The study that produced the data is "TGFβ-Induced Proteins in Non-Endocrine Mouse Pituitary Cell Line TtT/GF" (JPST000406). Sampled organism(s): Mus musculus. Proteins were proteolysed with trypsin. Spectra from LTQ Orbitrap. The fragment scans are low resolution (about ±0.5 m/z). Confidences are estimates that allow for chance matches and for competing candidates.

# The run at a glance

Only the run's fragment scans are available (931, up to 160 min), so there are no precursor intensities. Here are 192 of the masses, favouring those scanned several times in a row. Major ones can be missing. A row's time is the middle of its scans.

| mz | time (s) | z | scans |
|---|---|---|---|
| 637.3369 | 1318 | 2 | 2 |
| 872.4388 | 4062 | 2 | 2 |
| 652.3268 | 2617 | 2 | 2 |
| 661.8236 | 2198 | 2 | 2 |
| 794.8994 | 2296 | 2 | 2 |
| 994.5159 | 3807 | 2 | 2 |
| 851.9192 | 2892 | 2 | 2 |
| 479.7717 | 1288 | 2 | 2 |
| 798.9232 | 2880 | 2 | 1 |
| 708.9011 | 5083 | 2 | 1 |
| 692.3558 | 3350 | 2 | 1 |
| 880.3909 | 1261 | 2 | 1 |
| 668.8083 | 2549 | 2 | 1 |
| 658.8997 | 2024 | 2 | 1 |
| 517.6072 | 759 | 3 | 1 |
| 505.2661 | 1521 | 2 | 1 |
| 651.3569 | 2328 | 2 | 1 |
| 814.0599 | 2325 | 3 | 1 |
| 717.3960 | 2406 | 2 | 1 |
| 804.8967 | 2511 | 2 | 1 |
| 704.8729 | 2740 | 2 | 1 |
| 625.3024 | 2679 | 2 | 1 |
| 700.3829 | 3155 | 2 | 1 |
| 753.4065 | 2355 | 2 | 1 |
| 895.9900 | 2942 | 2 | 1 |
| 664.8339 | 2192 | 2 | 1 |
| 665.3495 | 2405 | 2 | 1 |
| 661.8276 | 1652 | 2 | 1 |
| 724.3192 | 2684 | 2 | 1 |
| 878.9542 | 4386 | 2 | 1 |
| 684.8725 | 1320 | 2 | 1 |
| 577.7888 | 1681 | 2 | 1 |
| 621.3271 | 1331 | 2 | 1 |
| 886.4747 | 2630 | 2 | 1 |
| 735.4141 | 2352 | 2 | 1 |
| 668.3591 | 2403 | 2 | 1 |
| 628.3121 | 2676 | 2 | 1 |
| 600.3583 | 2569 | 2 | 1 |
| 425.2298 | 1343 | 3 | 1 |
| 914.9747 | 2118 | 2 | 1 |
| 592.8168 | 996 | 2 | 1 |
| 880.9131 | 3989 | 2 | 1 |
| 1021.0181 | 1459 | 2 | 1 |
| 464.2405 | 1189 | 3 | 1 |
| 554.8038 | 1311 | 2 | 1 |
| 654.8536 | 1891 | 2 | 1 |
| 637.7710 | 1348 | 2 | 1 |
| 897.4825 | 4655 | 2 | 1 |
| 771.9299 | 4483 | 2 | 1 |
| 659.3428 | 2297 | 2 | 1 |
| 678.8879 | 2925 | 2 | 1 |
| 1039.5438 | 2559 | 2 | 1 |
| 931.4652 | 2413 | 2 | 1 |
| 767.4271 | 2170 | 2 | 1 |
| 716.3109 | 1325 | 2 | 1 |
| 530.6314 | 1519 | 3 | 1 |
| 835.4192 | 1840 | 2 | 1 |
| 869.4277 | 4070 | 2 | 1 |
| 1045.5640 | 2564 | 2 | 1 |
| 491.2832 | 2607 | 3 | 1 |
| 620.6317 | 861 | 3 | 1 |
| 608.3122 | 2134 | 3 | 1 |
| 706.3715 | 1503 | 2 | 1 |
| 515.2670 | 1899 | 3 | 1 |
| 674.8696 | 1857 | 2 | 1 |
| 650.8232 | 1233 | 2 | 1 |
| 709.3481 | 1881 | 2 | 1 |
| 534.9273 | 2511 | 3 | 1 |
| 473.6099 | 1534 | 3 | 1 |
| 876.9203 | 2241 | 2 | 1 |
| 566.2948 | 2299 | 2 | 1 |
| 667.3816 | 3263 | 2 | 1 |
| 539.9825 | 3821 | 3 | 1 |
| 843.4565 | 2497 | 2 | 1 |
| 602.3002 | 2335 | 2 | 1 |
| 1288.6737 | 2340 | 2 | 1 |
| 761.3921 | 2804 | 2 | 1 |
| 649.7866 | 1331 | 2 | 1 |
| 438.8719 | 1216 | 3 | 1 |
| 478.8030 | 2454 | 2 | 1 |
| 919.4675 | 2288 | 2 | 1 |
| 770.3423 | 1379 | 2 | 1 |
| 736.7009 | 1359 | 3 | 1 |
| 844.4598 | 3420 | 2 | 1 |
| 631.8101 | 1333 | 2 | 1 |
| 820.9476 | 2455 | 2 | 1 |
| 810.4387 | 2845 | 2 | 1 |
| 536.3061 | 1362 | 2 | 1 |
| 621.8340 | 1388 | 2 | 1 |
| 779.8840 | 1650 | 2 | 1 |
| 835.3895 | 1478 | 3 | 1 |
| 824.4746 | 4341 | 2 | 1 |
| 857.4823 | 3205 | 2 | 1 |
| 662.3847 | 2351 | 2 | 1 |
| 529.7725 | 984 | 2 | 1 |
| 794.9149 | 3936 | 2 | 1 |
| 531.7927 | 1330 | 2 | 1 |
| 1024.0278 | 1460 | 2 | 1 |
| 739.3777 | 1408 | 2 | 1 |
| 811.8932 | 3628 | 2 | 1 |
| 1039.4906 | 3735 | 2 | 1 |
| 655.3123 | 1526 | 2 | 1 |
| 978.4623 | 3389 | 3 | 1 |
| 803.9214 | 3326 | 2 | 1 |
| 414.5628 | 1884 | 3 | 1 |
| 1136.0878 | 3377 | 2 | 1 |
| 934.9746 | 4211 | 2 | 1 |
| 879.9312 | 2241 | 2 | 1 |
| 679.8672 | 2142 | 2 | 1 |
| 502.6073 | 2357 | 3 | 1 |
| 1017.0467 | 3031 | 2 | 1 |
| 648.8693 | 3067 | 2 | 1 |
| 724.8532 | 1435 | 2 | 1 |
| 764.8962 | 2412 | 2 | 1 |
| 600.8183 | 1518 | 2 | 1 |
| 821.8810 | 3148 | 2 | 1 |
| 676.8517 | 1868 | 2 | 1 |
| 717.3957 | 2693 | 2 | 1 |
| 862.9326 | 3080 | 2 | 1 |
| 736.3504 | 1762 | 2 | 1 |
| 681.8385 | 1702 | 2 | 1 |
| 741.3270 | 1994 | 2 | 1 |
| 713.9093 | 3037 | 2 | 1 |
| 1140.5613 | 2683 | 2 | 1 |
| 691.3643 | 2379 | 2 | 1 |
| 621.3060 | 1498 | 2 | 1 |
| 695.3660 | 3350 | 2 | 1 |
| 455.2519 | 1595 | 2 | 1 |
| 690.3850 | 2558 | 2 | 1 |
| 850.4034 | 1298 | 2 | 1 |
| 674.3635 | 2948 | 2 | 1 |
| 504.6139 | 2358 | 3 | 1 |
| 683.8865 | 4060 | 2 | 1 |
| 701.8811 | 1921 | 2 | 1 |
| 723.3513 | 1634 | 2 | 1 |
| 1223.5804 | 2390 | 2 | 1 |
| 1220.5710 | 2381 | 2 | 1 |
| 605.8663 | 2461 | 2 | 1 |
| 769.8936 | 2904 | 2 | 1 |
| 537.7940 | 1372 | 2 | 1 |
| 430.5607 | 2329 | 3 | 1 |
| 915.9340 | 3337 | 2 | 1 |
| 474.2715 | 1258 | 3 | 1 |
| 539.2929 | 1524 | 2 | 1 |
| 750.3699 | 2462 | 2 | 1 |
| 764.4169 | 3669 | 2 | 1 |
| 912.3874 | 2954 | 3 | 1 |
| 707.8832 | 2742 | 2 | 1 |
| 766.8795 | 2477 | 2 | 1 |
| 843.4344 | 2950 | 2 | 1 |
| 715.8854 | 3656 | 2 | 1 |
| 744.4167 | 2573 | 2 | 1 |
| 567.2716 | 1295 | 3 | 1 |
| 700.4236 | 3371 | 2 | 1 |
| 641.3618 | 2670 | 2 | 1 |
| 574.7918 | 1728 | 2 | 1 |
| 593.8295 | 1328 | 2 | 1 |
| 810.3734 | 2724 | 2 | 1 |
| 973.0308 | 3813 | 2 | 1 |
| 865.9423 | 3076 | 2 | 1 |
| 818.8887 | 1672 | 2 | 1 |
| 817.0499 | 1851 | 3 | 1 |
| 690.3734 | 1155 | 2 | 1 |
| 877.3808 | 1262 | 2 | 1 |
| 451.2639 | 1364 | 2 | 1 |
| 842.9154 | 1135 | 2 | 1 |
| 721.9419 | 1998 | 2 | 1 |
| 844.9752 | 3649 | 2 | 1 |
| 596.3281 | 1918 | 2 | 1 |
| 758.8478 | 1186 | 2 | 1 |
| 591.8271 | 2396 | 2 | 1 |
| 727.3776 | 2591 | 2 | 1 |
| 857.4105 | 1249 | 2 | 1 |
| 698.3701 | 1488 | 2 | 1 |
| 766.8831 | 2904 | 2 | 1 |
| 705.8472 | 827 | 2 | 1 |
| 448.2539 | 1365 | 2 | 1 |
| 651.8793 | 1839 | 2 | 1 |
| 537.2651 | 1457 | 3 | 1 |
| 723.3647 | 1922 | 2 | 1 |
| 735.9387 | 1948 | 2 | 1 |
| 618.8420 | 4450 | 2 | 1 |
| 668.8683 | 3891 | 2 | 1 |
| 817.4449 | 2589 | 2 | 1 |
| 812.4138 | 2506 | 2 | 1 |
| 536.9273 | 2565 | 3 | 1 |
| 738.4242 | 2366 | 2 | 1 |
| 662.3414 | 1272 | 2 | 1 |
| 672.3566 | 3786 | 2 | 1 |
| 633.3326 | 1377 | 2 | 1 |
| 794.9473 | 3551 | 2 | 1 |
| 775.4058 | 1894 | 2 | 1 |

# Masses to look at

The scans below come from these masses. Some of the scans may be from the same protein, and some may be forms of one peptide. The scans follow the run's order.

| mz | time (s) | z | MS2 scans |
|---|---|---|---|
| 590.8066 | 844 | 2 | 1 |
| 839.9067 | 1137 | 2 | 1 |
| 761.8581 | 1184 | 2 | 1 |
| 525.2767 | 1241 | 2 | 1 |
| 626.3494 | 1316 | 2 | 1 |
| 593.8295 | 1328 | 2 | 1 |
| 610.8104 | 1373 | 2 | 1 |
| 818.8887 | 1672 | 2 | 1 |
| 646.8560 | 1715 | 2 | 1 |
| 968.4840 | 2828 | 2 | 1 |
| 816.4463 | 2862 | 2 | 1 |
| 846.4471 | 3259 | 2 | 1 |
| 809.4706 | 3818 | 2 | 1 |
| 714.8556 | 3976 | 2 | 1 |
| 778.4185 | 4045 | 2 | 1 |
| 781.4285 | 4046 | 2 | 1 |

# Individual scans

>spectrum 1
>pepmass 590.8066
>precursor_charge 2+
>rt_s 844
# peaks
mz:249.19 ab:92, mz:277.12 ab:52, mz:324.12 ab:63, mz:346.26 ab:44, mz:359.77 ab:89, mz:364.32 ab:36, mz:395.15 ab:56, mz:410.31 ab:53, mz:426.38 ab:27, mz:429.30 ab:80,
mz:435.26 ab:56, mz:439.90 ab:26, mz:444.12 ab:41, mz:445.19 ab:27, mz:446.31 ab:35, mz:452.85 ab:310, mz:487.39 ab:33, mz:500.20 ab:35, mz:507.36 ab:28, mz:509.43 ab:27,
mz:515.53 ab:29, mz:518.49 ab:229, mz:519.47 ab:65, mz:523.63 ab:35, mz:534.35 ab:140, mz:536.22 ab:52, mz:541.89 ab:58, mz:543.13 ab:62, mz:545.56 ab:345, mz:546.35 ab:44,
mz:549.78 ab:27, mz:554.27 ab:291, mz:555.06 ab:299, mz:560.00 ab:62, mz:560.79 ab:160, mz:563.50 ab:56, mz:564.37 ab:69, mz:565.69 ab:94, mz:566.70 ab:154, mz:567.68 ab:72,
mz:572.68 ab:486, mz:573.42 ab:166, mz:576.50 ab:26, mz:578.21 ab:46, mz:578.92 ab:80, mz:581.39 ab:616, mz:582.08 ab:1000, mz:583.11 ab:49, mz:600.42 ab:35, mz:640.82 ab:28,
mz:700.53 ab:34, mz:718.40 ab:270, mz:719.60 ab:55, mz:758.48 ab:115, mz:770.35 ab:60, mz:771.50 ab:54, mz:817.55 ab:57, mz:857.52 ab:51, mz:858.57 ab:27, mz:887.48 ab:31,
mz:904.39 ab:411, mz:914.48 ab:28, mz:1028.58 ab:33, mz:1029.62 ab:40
Candidate: LYSVHQEGNK[+6.0201]
Confidence in the match: 0.99
Lower-ranked matches: none in contention
Protein: T-complex protein 1 subunit theta (Cct8, P42932)
Annotated peaks: 324.12 -> y3+, 581.39 -> y5+, 718.40 -> y6+, 359.77 -> y6++, 904.39 -> y8+, 452.85 -> y8++, 534.35 -> y9++, 277.12 -> b2+, 364.32 -> b3+, 600.42 -> b5+, 857.52 -> b7+, 429.30 -> b7++, 914.48 -> b8+, 1028.58 -> b9+, 346.26 -> b3-H2O+, 249.19 -> a2+ or y2-H2O+, 582.08 -> precursor-H2O++, 719.60 -> y6+ 13C, 858.57 -> b7+ 13C

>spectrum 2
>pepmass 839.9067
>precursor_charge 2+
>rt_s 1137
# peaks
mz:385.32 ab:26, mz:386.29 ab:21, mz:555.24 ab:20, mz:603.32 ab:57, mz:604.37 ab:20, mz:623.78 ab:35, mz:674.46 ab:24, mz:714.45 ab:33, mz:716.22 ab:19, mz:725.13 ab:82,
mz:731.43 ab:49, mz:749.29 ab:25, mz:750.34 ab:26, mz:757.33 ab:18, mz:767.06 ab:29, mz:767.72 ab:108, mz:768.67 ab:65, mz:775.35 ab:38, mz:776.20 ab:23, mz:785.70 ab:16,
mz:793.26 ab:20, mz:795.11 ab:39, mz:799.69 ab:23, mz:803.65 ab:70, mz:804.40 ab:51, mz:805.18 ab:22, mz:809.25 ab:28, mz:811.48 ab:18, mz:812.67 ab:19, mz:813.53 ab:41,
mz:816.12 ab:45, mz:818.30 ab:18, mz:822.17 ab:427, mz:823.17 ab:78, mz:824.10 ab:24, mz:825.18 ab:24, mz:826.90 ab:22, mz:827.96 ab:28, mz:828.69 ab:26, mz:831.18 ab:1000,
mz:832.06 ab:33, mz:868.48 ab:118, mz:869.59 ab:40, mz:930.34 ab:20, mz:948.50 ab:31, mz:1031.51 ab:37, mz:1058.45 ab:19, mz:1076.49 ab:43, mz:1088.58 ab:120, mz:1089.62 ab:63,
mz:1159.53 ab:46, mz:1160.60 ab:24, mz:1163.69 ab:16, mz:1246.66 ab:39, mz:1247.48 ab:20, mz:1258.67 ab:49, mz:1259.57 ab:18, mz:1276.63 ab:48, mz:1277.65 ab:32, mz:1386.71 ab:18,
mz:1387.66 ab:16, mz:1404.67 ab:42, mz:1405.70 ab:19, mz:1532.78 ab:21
Candidate: ETTTSAGYHQSIQQK
Confidence in the match: 0.99
Lower-ranked matches: none in contention
Protein: N-acetylated-alpha-linked acidic dipeptidase 2 (Naalad2, Q9CZR2)
Annotated peaks: 603.32 -> y5+, 731.43 -> y6+, 868.48 -> y7+, 1031.51 -> y8+, 1088.58 -> y9+, 1159.53 -> y10+, 1246.66 -> y11+, 674.46 -> y12++, 725.13 -> y13++, 948.50 -> b9+, 1076.49 -> b10+, 1276.63 -> b12+, 1404.67 -> b13+, 385.32 -> y3-H2O+, 714.45 -> y6-NH3+, 1058.45 -> b10-H2O+, 1258.67 -> b12-H2O+, 1386.71 -> b13-H2O+, 831.18 -> precursor-H2O++, 604.37 -> y5+ 13C, 869.59 -> y7+ 13C, 1089.62 -> y9+ 13C, 1160.60 -> y10+ 13C, 1247.48 -> y11+ 13C, 1277.65 -> b12+ 13C, 1405.70 -> b13+ 13C

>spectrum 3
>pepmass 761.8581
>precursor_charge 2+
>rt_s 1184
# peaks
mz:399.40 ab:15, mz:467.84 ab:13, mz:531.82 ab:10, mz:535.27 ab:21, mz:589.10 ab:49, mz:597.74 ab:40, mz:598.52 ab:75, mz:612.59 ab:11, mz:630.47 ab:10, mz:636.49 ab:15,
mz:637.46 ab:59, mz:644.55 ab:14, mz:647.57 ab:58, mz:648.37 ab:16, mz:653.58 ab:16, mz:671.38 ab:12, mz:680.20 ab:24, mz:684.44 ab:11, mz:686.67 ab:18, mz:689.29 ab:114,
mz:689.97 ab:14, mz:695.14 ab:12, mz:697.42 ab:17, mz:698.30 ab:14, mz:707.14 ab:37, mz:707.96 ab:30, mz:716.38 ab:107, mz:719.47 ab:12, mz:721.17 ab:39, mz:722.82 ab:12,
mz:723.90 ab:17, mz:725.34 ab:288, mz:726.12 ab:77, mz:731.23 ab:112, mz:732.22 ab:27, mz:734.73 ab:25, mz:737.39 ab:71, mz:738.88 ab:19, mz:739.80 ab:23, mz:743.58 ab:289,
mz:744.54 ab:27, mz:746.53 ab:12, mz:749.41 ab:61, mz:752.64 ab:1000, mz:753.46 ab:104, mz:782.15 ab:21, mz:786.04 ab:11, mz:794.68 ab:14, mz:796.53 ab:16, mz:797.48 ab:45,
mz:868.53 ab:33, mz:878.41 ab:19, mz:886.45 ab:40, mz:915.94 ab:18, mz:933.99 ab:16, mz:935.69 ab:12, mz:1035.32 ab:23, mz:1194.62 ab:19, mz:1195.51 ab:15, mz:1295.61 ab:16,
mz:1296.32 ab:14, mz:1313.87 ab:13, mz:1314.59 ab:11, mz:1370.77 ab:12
Candidate: EVVC[+57.0215]THC[+57.0215]PTGTAGK[+6.0201]
Confidence in the match: 0.99
Lower-ranked matches: none in contention
Protein: Laminin subunit gamma-1 (Lamc1, P02468)
Annotated peaks: 637.46 -> y7+, 797.48 -> y8+, 598.52 -> y11++, 886.45 -> b7+, 868.53 -> b7-H2O+, 752.64 -> precursor-H2O++

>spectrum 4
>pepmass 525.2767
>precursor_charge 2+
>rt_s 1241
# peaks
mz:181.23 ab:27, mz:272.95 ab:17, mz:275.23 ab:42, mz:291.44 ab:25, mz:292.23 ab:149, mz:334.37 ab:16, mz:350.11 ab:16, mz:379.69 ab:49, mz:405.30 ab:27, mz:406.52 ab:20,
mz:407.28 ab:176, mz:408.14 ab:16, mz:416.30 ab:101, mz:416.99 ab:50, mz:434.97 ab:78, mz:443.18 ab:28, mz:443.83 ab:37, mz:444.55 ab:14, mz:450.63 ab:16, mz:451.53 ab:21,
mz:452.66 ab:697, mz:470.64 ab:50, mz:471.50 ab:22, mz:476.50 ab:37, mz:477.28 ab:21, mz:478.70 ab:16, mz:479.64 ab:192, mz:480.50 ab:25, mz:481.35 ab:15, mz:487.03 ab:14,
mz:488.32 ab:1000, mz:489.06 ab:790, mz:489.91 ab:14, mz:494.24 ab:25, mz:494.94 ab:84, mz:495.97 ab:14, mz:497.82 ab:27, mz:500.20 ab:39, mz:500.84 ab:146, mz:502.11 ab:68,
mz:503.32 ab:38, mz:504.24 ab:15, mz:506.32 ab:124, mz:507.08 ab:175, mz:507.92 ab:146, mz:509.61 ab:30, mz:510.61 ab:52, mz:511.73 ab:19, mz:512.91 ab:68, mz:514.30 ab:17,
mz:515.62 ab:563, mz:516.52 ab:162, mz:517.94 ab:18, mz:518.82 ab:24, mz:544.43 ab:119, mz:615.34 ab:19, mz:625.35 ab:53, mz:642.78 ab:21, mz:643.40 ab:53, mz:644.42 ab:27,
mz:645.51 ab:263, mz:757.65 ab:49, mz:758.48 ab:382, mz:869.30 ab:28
Candidate: YQITHPER[+6.0201]
Confidence in the match: 0.99
Lower-ranked matches: none in contention
Protein: Mannose-1-phosphate guanylyltransferase regulatory subunit alpha (Gmppa, Q922H4)
Annotated peaks: 181.23 -> y1+, 407.28 -> y3+, 544.43 -> y4+, 645.51 -> y5+, 758.48 -> y6+, 443.83 -> y7++, 292.23 -> b2+, 405.30 -> b3+, 506.32 -> b4+, 643.40 -> b5+, 275.23 -> b2-NH3+, 488.32 -> b4-H2O+, 625.35 -> b5-H2O+, 408.14 -> y3+ 13C, 644.42 -> b5+ 13C

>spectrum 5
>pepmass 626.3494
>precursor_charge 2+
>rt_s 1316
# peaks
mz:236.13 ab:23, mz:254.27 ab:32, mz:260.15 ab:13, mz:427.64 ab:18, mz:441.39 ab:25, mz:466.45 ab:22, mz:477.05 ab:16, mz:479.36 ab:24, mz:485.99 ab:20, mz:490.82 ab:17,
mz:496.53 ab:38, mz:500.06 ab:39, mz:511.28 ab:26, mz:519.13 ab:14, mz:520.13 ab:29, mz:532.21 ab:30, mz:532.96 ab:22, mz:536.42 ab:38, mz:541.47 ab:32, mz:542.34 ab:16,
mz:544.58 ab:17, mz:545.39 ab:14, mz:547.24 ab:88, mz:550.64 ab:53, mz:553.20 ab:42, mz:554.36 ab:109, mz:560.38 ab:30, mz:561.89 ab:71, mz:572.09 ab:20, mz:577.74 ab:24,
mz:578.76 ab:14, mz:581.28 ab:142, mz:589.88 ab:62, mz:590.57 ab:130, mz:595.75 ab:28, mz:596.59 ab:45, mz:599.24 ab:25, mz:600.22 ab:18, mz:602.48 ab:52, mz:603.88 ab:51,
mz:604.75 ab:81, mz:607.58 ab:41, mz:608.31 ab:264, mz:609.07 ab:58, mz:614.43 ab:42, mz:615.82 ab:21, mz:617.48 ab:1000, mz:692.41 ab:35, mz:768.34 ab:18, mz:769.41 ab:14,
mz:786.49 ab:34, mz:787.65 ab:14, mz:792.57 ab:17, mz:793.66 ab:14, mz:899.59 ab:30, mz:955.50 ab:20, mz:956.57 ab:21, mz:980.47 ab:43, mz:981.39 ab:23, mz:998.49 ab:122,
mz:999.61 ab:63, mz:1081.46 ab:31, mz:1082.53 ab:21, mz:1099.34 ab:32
Candidate: EMHR[+6.0201]PELVTK[+6.0201]
Confidence in the match: 0.99
Lower-ranked matches: none in contention
Protein: N-alpha-acetyltransferase 25, NatB auxiliary subunit (Naa25, Q8BWZ3)
Annotated peaks: 254.27 -> y2+, 466.45 -> y4+, 692.41 -> y6+, 561.89 -> y9++, 560.38 -> b4+, 786.49 -> b6+, 899.59 -> b7+, 998.49 -> b8+, 236.13 -> y2-H2O+, 980.47 -> b8-H2O+, 1081.46 -> b9-H2O+, 532.21 -> a4+, 617.48 -> precursor-H2O++, 787.65 -> b6+ 13C, 999.61 -> b8+ 13C

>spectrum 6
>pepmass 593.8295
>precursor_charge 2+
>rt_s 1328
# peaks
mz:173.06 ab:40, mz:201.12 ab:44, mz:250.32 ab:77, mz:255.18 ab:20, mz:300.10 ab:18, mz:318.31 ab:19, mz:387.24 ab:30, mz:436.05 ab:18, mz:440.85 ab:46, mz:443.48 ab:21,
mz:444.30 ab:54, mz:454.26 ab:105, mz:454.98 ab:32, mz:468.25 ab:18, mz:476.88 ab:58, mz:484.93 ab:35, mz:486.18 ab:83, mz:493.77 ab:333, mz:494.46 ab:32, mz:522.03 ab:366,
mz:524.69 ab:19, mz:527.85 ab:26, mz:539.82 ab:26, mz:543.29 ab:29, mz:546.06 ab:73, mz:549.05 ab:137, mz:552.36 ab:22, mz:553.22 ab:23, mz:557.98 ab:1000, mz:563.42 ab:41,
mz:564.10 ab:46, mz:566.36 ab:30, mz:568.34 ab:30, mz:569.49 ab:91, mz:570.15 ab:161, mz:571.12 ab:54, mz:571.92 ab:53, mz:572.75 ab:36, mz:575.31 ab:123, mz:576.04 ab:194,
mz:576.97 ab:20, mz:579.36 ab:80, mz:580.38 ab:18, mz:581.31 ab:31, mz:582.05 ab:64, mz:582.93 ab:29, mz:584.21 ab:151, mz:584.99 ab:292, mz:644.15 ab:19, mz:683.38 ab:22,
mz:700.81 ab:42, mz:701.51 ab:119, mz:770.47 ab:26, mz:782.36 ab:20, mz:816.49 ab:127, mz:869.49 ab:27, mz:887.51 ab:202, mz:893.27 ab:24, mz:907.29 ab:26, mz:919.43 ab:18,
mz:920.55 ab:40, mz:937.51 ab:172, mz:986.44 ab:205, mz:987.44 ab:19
Candidate: TVVADGSLGHPK[+6.0201]
Confidence in the match: 0.99
Lower-ranked matches: none in contention
Protein: Isoform 7 of PALM2-AKAP2 fusion protein (Pakap, O54931-7)
Annotated peaks: 250.32 -> y2+, 387.24 -> y3+, 444.30 -> y4+, 701.51 -> y7+, 816.49 -> y8+, 887.51 -> y9+, 986.44 -> y10+, 493.77 -> y10++, 201.12 -> b2+, 486.18 -> b5+, 543.29 -> b6+, 937.51 -> b10+, 683.38 -> y7-H2O+, 869.49 -> y9-H2O+, 468.25 -> b5-H2O+, 173.06 -> a2+, 584.99 -> precursor-H2O++, 987.44 -> y10+ 13C

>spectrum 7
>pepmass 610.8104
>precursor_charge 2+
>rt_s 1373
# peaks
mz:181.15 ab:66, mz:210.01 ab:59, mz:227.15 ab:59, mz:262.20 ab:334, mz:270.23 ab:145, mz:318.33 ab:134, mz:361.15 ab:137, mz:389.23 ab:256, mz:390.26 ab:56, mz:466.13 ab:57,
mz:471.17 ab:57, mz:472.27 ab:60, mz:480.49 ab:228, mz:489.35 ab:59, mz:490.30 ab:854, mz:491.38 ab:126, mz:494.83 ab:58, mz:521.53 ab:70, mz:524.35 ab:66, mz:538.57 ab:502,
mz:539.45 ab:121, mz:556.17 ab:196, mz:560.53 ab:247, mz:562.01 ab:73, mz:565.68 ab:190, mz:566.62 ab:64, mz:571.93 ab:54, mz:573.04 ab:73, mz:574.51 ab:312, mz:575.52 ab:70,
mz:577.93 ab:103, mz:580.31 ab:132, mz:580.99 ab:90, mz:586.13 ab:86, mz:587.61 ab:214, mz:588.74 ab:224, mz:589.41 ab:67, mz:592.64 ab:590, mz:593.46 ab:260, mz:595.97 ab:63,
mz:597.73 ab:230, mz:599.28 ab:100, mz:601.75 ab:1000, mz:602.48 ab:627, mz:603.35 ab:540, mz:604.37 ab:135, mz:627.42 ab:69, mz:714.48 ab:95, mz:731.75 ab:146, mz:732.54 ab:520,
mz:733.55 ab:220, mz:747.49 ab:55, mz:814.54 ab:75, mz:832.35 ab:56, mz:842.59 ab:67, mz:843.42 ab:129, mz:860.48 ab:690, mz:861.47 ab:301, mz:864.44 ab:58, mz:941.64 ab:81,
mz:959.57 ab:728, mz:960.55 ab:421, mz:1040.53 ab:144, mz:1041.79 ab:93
Candidate: TC[+57.0215]VQEITAHR[+6.0201]
Confidence in the match: 0.99
Lower-ranked matches: none in contention
Protein: Striatin-3 (Strn3, Q9ERG2) (or a close relative)
Annotated peaks: 181.15 -> y1+, 318.33 -> y2+, 389.23 -> y3+, 490.30 -> y4+, 603.35 -> y5+, 732.54 -> y6+, 860.48 -> y7+, 959.57 -> y8+, 480.49 -> y8++, 560.53 -> y9++, 262.20 -> b2+, 361.15 -> b3+, 489.35 -> b4+, 832.35 -> b7+, 1040.53 -> b9+, 842.59 -> y7-H2O+, 843.42 -> y7-NH3+, 941.64 -> y8-H2O+, 471.17 -> b4-H2O+, 814.54 -> b7-H2O+, 714.48 -> y6-H2O+ or b6-NH3+, 601.75 -> precursor-H2O++, 390.26 -> y3+ 13C, 491.38 -> y4+ 13C, 604.37 -> y5+ 13C, 733.55 -> y6+ 13C, 861.47 -> y7+ 13C, 960.55 -> y8+ 13C

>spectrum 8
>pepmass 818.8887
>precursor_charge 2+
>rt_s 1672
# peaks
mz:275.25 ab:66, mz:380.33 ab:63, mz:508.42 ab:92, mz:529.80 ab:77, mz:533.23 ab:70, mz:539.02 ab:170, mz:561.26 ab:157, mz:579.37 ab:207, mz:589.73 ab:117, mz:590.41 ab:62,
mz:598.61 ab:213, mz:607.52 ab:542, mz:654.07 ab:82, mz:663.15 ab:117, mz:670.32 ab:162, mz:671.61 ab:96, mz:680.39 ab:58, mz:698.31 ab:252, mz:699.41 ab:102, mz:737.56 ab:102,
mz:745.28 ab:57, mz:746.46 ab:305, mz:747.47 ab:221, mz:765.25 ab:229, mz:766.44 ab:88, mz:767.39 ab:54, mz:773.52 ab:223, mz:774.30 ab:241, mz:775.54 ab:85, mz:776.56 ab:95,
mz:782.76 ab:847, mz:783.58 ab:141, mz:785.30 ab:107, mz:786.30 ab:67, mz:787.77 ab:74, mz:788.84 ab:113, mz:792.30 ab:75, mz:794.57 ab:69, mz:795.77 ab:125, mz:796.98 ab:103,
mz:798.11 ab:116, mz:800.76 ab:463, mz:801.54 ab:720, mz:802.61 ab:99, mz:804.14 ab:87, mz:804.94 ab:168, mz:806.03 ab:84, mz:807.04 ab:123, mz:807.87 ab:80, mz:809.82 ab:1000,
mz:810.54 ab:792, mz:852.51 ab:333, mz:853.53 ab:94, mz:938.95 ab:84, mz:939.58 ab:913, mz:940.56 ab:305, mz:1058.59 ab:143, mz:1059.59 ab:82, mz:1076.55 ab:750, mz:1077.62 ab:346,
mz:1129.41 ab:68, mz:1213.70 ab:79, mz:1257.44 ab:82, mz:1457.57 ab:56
Candidate: FFEHHSSWAQAQR[+6.0201]
Confidence in the match: 0.99
Lower-ranked matches: none in contention
Protein: C-type mannose receptor 2 (Mrc2, Q64449)
Annotated peaks: 380.33 -> y3+, 508.42 -> y4+, 579.37 -> y5+, 852.51 -> y7+, 939.58 -> y8+, 1076.55 -> y9+, 539.02 -> y9++, 1213.70 -> y10+, 607.52 -> y10++, 745.28 -> y12++, 561.26 -> b4+, 698.31 -> b5+, 785.30 -> b6+, 1129.41 -> b9+, 1257.44 -> b10+, 680.39 -> b5-H2O+, 533.23 -> a4+, 670.32 -> a5+, 1058.59 -> y9-H2O+ or b8+, 809.82 -> precursor-H2O++, 699.41 -> b5+ 13C, 786.30 -> b6+ 13C, 853.53 -> y7+ 13C, 940.56 -> y8+ 13C, 1077.62 -> y9+ 13C

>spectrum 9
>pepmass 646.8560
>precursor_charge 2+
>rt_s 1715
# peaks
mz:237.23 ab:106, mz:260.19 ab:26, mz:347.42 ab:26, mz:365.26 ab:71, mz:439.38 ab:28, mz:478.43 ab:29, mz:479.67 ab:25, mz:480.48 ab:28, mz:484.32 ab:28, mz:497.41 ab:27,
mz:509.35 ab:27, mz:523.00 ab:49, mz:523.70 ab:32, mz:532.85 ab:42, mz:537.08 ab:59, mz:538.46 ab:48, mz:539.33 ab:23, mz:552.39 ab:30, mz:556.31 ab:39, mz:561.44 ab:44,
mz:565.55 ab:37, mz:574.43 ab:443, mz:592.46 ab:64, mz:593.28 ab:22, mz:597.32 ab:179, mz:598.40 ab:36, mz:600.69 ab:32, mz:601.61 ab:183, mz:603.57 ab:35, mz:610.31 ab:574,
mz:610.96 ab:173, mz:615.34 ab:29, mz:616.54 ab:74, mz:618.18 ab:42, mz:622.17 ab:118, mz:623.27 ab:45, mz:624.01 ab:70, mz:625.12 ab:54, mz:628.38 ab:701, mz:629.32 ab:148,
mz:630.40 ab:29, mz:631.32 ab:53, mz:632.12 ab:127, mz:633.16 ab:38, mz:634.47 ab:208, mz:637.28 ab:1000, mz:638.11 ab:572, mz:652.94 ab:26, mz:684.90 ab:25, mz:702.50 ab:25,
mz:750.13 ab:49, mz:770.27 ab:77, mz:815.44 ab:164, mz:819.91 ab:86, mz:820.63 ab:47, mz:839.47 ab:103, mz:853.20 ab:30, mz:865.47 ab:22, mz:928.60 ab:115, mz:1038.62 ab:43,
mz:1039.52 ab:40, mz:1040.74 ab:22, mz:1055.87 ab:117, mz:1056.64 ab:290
Candidate: VHQLYETIQR[+6.0201]
Confidence in the match: 0.99
Lower-ranked matches: none in contention
Protein: Dynactin subunit 2 (Dctn2, Q99KJ8)
Annotated peaks: 815.44 -> y6+, 928.60 -> y7+, 1056.64 -> y8+, 597.32 -> y9++, 237.23 -> b2+, 365.26 -> b3+, 478.43 -> b4+, 634.47 -> y5-H2O+, 1038.62 -> y8-H2O+

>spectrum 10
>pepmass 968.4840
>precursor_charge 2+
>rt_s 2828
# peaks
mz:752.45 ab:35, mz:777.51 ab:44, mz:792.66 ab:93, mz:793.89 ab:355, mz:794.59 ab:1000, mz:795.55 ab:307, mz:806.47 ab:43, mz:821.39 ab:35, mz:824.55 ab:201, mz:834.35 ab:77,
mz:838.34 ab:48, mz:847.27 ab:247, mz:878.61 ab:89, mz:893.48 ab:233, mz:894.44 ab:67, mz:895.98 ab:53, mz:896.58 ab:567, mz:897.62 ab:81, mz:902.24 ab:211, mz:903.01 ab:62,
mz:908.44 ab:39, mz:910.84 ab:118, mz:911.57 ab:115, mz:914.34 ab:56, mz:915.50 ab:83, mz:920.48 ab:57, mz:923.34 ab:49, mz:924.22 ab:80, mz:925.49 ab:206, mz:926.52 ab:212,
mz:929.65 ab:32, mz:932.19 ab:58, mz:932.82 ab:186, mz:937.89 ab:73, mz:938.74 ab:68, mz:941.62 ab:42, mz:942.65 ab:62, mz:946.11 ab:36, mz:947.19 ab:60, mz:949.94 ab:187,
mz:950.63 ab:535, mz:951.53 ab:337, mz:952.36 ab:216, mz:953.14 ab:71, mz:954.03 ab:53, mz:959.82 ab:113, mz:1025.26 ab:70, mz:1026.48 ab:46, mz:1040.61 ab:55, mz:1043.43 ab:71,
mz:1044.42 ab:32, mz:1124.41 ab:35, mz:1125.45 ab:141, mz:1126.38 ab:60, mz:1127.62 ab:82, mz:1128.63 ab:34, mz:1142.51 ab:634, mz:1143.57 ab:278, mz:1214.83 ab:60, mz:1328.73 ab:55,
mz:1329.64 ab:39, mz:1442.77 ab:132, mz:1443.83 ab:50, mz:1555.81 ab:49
Candidate: DQHLNNSSFVPSTSLQR[+6.0201]
Confidence in the match: 0.99
Lower-ranked matches: none in contention
Protein: Pericentriolar material 1 protein (Pcm1, Q9R0L6)
Annotated peaks: 794.59 -> y7+, 893.48 -> y8+, 1040.61 -> y9+, 1127.62 -> y10+, 1328.73 -> y12+, 1442.77 -> y13+, 1555.81 -> y14+, 847.27 -> y15++, 896.58 -> b8+, 1043.43 -> b9+, 1142.51 -> b10+, 777.51 -> y7-NH3+, 1124.41 -> b10-H2O+, 1125.45 -> b10-NH3+, 878.61 -> b16++ or b8-H2O+, 959.82 -> precursor-H2O++, 795.55 -> y7+ 13C, 894.44 -> y8+ 13C, 897.62 -> b8+ 13C, 1044.42 -> b9+ 13C, 1126.38 -> b10-NH3+ 13C, 1128.63 -> y10+ 13C, 1143.57 -> b10+ 13C, 1329.64 -> y12+ 13C, 1443.83 -> y13+ 13C

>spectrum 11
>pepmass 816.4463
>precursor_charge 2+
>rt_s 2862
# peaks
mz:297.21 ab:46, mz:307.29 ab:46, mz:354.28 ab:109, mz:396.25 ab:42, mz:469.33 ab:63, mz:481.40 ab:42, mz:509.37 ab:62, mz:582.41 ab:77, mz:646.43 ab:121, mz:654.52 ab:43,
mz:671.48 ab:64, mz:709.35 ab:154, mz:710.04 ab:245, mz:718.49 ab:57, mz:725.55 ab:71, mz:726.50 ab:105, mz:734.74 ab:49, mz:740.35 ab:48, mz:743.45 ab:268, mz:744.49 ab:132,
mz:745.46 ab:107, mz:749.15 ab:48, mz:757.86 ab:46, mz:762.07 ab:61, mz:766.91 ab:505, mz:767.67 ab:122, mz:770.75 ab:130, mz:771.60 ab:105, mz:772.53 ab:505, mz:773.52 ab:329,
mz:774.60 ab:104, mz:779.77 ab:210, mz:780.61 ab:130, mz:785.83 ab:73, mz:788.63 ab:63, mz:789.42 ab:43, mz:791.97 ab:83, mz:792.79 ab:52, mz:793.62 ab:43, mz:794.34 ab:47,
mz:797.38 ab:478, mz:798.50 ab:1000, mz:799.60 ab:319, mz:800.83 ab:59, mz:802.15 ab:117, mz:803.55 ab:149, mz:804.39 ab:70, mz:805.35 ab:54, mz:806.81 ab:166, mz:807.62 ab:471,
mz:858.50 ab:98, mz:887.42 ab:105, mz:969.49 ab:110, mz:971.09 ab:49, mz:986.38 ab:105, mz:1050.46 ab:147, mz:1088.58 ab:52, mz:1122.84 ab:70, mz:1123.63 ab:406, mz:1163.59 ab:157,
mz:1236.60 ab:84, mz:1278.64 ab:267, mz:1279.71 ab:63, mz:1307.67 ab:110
Candidate: VPQAIHQLYLDSNK[+6.0201]
Confidence in the match: 0.99
Lower-ranked matches: none in contention
Protein: Prolargin (Prelp, Q9JK53)
Annotated peaks: 354.28 -> y3+, 469.33 -> y4+, 582.41 -> y5+, 858.50 -> y7+, 986.38 -> y8+, 1123.63 -> y9+, 1236.60 -> y10+, 1307.67 -> y11+, 654.52 -> y11++, 718.49 -> y12++, 766.91 -> y13++, 396.25 -> b4+, 509.37 -> b5+, 646.43 -> b6+, 887.42 -> b8+, 1050.46 -> b9+, 1163.59 -> b10+, 1278.64 -> b11+, 969.49 -> y8-NH3+, 709.35 -> y12-H2O++, 307.29 -> b3-H2O+, 297.21 -> a3+, 481.40 -> a5+, 807.62 -> precursor-H2O++, 1279.71 -> b11+ 13C

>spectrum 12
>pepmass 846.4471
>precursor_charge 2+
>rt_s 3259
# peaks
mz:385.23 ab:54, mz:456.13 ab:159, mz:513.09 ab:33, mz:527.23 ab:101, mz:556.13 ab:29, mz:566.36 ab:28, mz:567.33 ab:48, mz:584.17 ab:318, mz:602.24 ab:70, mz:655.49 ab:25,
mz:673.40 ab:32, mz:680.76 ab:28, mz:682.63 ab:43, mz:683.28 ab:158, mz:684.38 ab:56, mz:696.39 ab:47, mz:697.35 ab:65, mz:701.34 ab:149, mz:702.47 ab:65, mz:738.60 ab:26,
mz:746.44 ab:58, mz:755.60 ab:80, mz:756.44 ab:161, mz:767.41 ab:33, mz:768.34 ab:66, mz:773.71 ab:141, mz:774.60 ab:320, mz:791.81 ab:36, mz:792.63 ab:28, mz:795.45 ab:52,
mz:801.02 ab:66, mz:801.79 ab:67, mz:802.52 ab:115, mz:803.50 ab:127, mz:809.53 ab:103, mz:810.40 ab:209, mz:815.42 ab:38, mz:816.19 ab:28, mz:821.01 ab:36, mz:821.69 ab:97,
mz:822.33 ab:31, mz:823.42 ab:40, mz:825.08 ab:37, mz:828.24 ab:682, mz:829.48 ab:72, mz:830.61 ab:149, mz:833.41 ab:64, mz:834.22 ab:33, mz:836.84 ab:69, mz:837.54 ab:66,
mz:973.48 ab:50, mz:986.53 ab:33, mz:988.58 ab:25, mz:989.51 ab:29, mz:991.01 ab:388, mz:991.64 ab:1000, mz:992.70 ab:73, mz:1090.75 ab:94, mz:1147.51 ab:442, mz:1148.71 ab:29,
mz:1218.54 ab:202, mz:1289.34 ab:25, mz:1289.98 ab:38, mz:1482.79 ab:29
Candidate: SIMAAAGVPVVEGYHGK[+6.0201]
Confidence in the match: 0.99
Lower-ranked matches: none in contention
Protein: Methylcrotonoyl-CoA carboxylase subunit alpha, mitochondrial (Mccc1, Q99MR8)
Annotated peaks: 567.33 -> y5+, 696.39 -> y6+, 795.45 -> y7+, 991.64 -> y9+, 1090.75 -> y10+, 1147.51 -> y11+, 1218.54 -> y12+, 746.44 -> y15++, 602.24 -> b7+, 701.34 -> b8+, 1482.79 -> b15+, 973.48 -> y9-H2O+, 385.23 -> b4-H2O+, 456.13 -> b5-H2O+, 527.23 -> b6-H2O+, 584.17 -> b7-H2O+, 683.28 -> b8-H2O+, 837.54 -> precursor-H2O++, 684.38 -> b8-H2O+ 13C, 702.47 -> b8+ 13C, 992.70 -> y9+ 13C, 1148.71 -> y11+ 13C

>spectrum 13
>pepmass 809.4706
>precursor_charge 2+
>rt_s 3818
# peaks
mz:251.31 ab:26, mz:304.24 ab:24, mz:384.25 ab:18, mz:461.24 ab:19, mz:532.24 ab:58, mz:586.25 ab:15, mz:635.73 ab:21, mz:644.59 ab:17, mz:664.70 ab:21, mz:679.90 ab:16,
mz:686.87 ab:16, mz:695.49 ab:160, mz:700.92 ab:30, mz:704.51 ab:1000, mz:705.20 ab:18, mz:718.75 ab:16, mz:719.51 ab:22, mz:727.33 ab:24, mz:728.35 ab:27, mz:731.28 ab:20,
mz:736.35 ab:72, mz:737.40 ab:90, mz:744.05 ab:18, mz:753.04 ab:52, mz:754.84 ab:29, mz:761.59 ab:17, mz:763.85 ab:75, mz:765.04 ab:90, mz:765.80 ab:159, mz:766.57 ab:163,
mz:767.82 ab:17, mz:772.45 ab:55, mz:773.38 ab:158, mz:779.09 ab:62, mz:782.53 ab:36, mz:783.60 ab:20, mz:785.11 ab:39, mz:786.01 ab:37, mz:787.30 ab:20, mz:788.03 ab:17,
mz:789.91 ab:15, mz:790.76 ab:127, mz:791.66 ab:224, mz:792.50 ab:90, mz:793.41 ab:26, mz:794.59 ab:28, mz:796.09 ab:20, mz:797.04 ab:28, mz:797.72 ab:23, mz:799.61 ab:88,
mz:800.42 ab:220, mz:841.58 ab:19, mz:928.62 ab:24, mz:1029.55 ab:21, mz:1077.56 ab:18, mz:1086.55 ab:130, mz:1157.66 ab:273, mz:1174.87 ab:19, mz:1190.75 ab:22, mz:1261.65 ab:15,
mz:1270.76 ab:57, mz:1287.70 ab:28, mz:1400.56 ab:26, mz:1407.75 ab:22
Candidate: LPHLAGTEQNLLLAK
Confidence in the match: 0.99
Lower-ranked matches: none in contention
Protein: N-acetylated-alpha-linked acidic dipeptidase 2 (Naalad2, Q9CZR2)
Annotated peaks: 799.61 -> y7+, 928.62 -> y8+, 1029.55 -> y9+, 1086.55 -> y10+, 1157.66 -> y11+, 1407.75 -> y13+, 704.51 -> y13++, 753.04 -> y14++, 532.24 -> b5+, 1287.70 -> b12+, 782.53 -> y7-NH3+, 695.49 -> y13-H2O++, 800.42 -> precursor-H2O++, 783.60 -> y7-NH3+ 13C

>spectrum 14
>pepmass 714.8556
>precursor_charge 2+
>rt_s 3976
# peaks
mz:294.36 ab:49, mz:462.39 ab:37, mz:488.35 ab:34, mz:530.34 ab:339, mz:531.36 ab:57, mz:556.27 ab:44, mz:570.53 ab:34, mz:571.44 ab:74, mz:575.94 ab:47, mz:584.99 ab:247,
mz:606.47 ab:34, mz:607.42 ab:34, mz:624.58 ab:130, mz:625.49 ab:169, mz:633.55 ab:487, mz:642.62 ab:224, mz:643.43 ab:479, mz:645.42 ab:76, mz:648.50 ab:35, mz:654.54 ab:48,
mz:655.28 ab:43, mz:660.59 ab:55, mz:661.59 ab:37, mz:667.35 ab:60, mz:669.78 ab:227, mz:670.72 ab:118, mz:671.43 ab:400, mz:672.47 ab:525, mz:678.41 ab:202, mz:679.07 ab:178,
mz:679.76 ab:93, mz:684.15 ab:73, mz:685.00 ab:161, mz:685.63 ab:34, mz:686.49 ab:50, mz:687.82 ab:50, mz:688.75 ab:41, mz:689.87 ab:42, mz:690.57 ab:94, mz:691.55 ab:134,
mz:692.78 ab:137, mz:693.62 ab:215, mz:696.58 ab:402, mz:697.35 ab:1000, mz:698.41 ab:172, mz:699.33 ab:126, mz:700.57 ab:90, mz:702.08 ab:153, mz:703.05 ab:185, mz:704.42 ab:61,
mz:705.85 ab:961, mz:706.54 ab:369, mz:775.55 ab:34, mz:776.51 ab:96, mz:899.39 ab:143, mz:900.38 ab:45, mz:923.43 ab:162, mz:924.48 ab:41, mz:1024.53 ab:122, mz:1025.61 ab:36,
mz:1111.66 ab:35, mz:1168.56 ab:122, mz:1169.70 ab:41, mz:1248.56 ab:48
Candidate: YPGSTFMDHVLR[+6.0201]
Confidence in the match: 0.99
Lower-ranked matches: none in contention
Protein: ATP-citrate synthase (Acly, Q91V92)
Annotated peaks: 294.36 -> y2+, 530.34 -> y4+, 645.42 -> y5+, 776.51 -> y6+, 923.43 -> y7+, 462.39 -> y7++, 1024.53 -> y8+, 1111.66 -> y9+, 556.27 -> y9++, 1168.56 -> y10+, 584.99 -> y10++, 633.55 -> y11++, 899.39 -> b8+, 488.35 -> b5-H2O+, 705.85 -> precursor-H2O++, 531.36 -> y4+ 13C, 900.38 -> b8+ 13C, 924.48 -> y7+ 13C, 1025.61 -> y8+ 13C, 1169.70 -> y10+ 13C

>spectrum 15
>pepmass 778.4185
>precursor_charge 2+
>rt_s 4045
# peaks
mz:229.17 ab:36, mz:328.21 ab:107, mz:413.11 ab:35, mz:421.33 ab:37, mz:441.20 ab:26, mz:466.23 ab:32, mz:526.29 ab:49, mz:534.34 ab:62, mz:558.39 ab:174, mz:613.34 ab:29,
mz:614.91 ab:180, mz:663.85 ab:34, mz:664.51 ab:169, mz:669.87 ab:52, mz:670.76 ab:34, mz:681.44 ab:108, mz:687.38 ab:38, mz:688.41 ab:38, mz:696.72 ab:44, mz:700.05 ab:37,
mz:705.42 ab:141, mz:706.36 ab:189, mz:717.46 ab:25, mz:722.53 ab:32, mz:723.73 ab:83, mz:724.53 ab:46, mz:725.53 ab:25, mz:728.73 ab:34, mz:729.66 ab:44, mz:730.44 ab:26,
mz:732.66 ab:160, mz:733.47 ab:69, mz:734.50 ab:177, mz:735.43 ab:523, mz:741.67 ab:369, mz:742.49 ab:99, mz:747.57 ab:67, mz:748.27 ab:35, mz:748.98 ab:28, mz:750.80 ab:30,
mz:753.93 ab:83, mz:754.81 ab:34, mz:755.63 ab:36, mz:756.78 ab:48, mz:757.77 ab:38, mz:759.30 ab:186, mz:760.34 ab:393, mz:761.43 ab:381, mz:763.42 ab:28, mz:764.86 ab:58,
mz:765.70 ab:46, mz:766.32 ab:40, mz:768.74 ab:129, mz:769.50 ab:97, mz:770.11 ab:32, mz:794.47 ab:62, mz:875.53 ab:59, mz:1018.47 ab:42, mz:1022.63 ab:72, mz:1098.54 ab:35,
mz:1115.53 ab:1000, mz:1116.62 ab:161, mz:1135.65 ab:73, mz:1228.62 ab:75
Candidate: VEVLPSHLFLC[+57.0215]NK
Confidence in the match: 0.99
Lower-ranked matches: none in contention
Protein: Volume-regulated anion channel subunit LRRC8C (Lrrc8c, Q8R502)
Annotated peaks: 421.33 -> y3+, 534.34 -> y4+, 681.44 -> y5+, 794.47 -> y6+, 466.23 -> y7++, 1018.47 -> y8+, 1115.53 -> y9+, 558.39 -> y9++, 1228.62 -> y10+, 614.91 -> y10++, 664.51 -> y11++, 229.17 -> b2+, 328.21 -> b3+, 441.20 -> b4+, 875.53 -> b8+, 1022.63 -> b9+, 1135.65 -> b10+, 705.42 -> b12++, 1098.54 -> y9-NH3+, 734.50 -> a7+, 1116.62 -> y9+ 13C

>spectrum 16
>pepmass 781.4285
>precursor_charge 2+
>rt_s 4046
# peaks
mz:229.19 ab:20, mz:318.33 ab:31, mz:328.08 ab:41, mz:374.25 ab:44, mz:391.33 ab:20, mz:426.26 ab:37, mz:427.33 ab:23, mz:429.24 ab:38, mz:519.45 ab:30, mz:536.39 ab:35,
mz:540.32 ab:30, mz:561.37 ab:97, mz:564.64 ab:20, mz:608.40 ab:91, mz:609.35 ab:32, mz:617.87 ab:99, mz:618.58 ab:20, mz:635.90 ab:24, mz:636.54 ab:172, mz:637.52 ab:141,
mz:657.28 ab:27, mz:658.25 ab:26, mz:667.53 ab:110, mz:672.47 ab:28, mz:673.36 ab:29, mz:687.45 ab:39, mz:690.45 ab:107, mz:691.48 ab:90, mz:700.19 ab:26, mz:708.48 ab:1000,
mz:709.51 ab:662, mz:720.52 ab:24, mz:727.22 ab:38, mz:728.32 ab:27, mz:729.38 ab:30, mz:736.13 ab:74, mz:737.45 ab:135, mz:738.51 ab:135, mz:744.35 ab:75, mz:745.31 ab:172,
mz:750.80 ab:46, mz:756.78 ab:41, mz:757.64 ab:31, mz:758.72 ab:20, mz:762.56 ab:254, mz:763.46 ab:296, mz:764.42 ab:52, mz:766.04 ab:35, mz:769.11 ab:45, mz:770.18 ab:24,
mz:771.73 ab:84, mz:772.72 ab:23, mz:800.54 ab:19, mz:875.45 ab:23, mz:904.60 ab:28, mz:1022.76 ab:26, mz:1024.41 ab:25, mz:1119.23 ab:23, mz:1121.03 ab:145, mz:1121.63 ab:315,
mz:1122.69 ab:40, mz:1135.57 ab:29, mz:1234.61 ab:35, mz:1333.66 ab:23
Compared with scan 15, the neutral mass is about 6.02 Da heavier. Recurring here: that scan's b2+, b3+, b8+, b9+ and b10+. Moved by the same mass, divided by the ion's charge: that scan's y4+ to 540.32, y5+ to 687.45, y6+ to 800.54, y9+ to 1121.63, y9++ to 561.37.
Candidate: VEVLPSHLFLC[+57.0215]NK[+6.0201]
Confidence in the match: 0.99
Lower-ranked matches: none in contention
Protein: Volume-regulated anion channel subunit LRRC8C (Lrrc8c, Q8R502)
Annotated peaks: 540.32 -> y4+, 687.45 -> y5+, 800.54 -> y6+, 1121.63 -> y9+, 561.37 -> y9++, 1234.61 -> y10+, 617.87 -> y10++, 1333.66 -> y11+, 667.53 -> y11++, 229.19 -> b2+, 328.08 -> b3+, 762.56 -> b7+, 875.45 -> b8+, 1022.76 -> b9+, 1135.57 -> b10+, 744.35 -> b7-H2O+, 1122.69 -> y9+ 13C

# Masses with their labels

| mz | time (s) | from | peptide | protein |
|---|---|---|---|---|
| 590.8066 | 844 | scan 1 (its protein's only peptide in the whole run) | LYSVHQEGNK[+6.0201] | Cct8 (rests on one peptide) |
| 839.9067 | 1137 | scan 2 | ETTTSAGYHQSIQQK | Naalad2 |
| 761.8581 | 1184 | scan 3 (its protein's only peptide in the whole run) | EVVC[+57.0215]THC[+57.0215]PTGTAGK[+6.0201] | Lamc1 (rests on one peptide) |
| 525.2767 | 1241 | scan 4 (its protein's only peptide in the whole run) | YQITHPER[+6.0201] | Gmppa (rests on one peptide) |
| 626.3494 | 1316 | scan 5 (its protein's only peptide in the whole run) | EMHR[+6.0201]PELVTK[+6.0201] | Naa25 (rests on one peptide) |
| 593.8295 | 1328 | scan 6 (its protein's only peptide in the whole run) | TVVADGSLGHPK[+6.0201] | Pakap (rests on one peptide) |
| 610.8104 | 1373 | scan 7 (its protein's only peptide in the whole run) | TC[+57.0215]VQEITAHR[+6.0201] | Strn3 (or a close relative) (rests on one peptide) |
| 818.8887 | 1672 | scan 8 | FFEHHSSWAQAQR[+6.0201] | Mrc2 |
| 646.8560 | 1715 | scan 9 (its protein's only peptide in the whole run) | VHQLYETIQR[+6.0201] | Dctn2 (rests on one peptide) |
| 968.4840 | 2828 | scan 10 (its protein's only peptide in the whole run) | DQHLNNSSFVPSTSLQR[+6.0201] | Pcm1 (rests on one peptide) |
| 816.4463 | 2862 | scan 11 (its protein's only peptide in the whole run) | VPQAIHQLYLDSNK[+6.0201] | Prelp (rests on one peptide) |
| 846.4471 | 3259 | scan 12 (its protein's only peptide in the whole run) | SIMAAAGVPVVEGYHGK[+6.0201] | Mccc1 (rests on one peptide) |
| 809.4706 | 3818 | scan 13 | LPHLAGTEQNLLLAK | Naalad2 |
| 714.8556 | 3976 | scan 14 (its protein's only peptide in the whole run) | YPGSTFMDHVLR[+6.0201] | Acly (rests on one peptide) |
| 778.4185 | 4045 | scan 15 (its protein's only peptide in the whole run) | VEVLPSHLFLC[+57.0215]NK | Lrrc8c (rests on one peptide) |
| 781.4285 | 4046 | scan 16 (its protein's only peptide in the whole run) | VEVLPSHLFLC[+57.0215]NK[+6.0201] | Lrrc8c (rests on one peptide) |

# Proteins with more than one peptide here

- Scans 2 and 13: 2 peptides of N-acetylated-alpha-linked acidic dipeptidase 2 (Naalad2, Q9CZR2). These scans cover residues 36-50 and 70-84 of its 740 residues.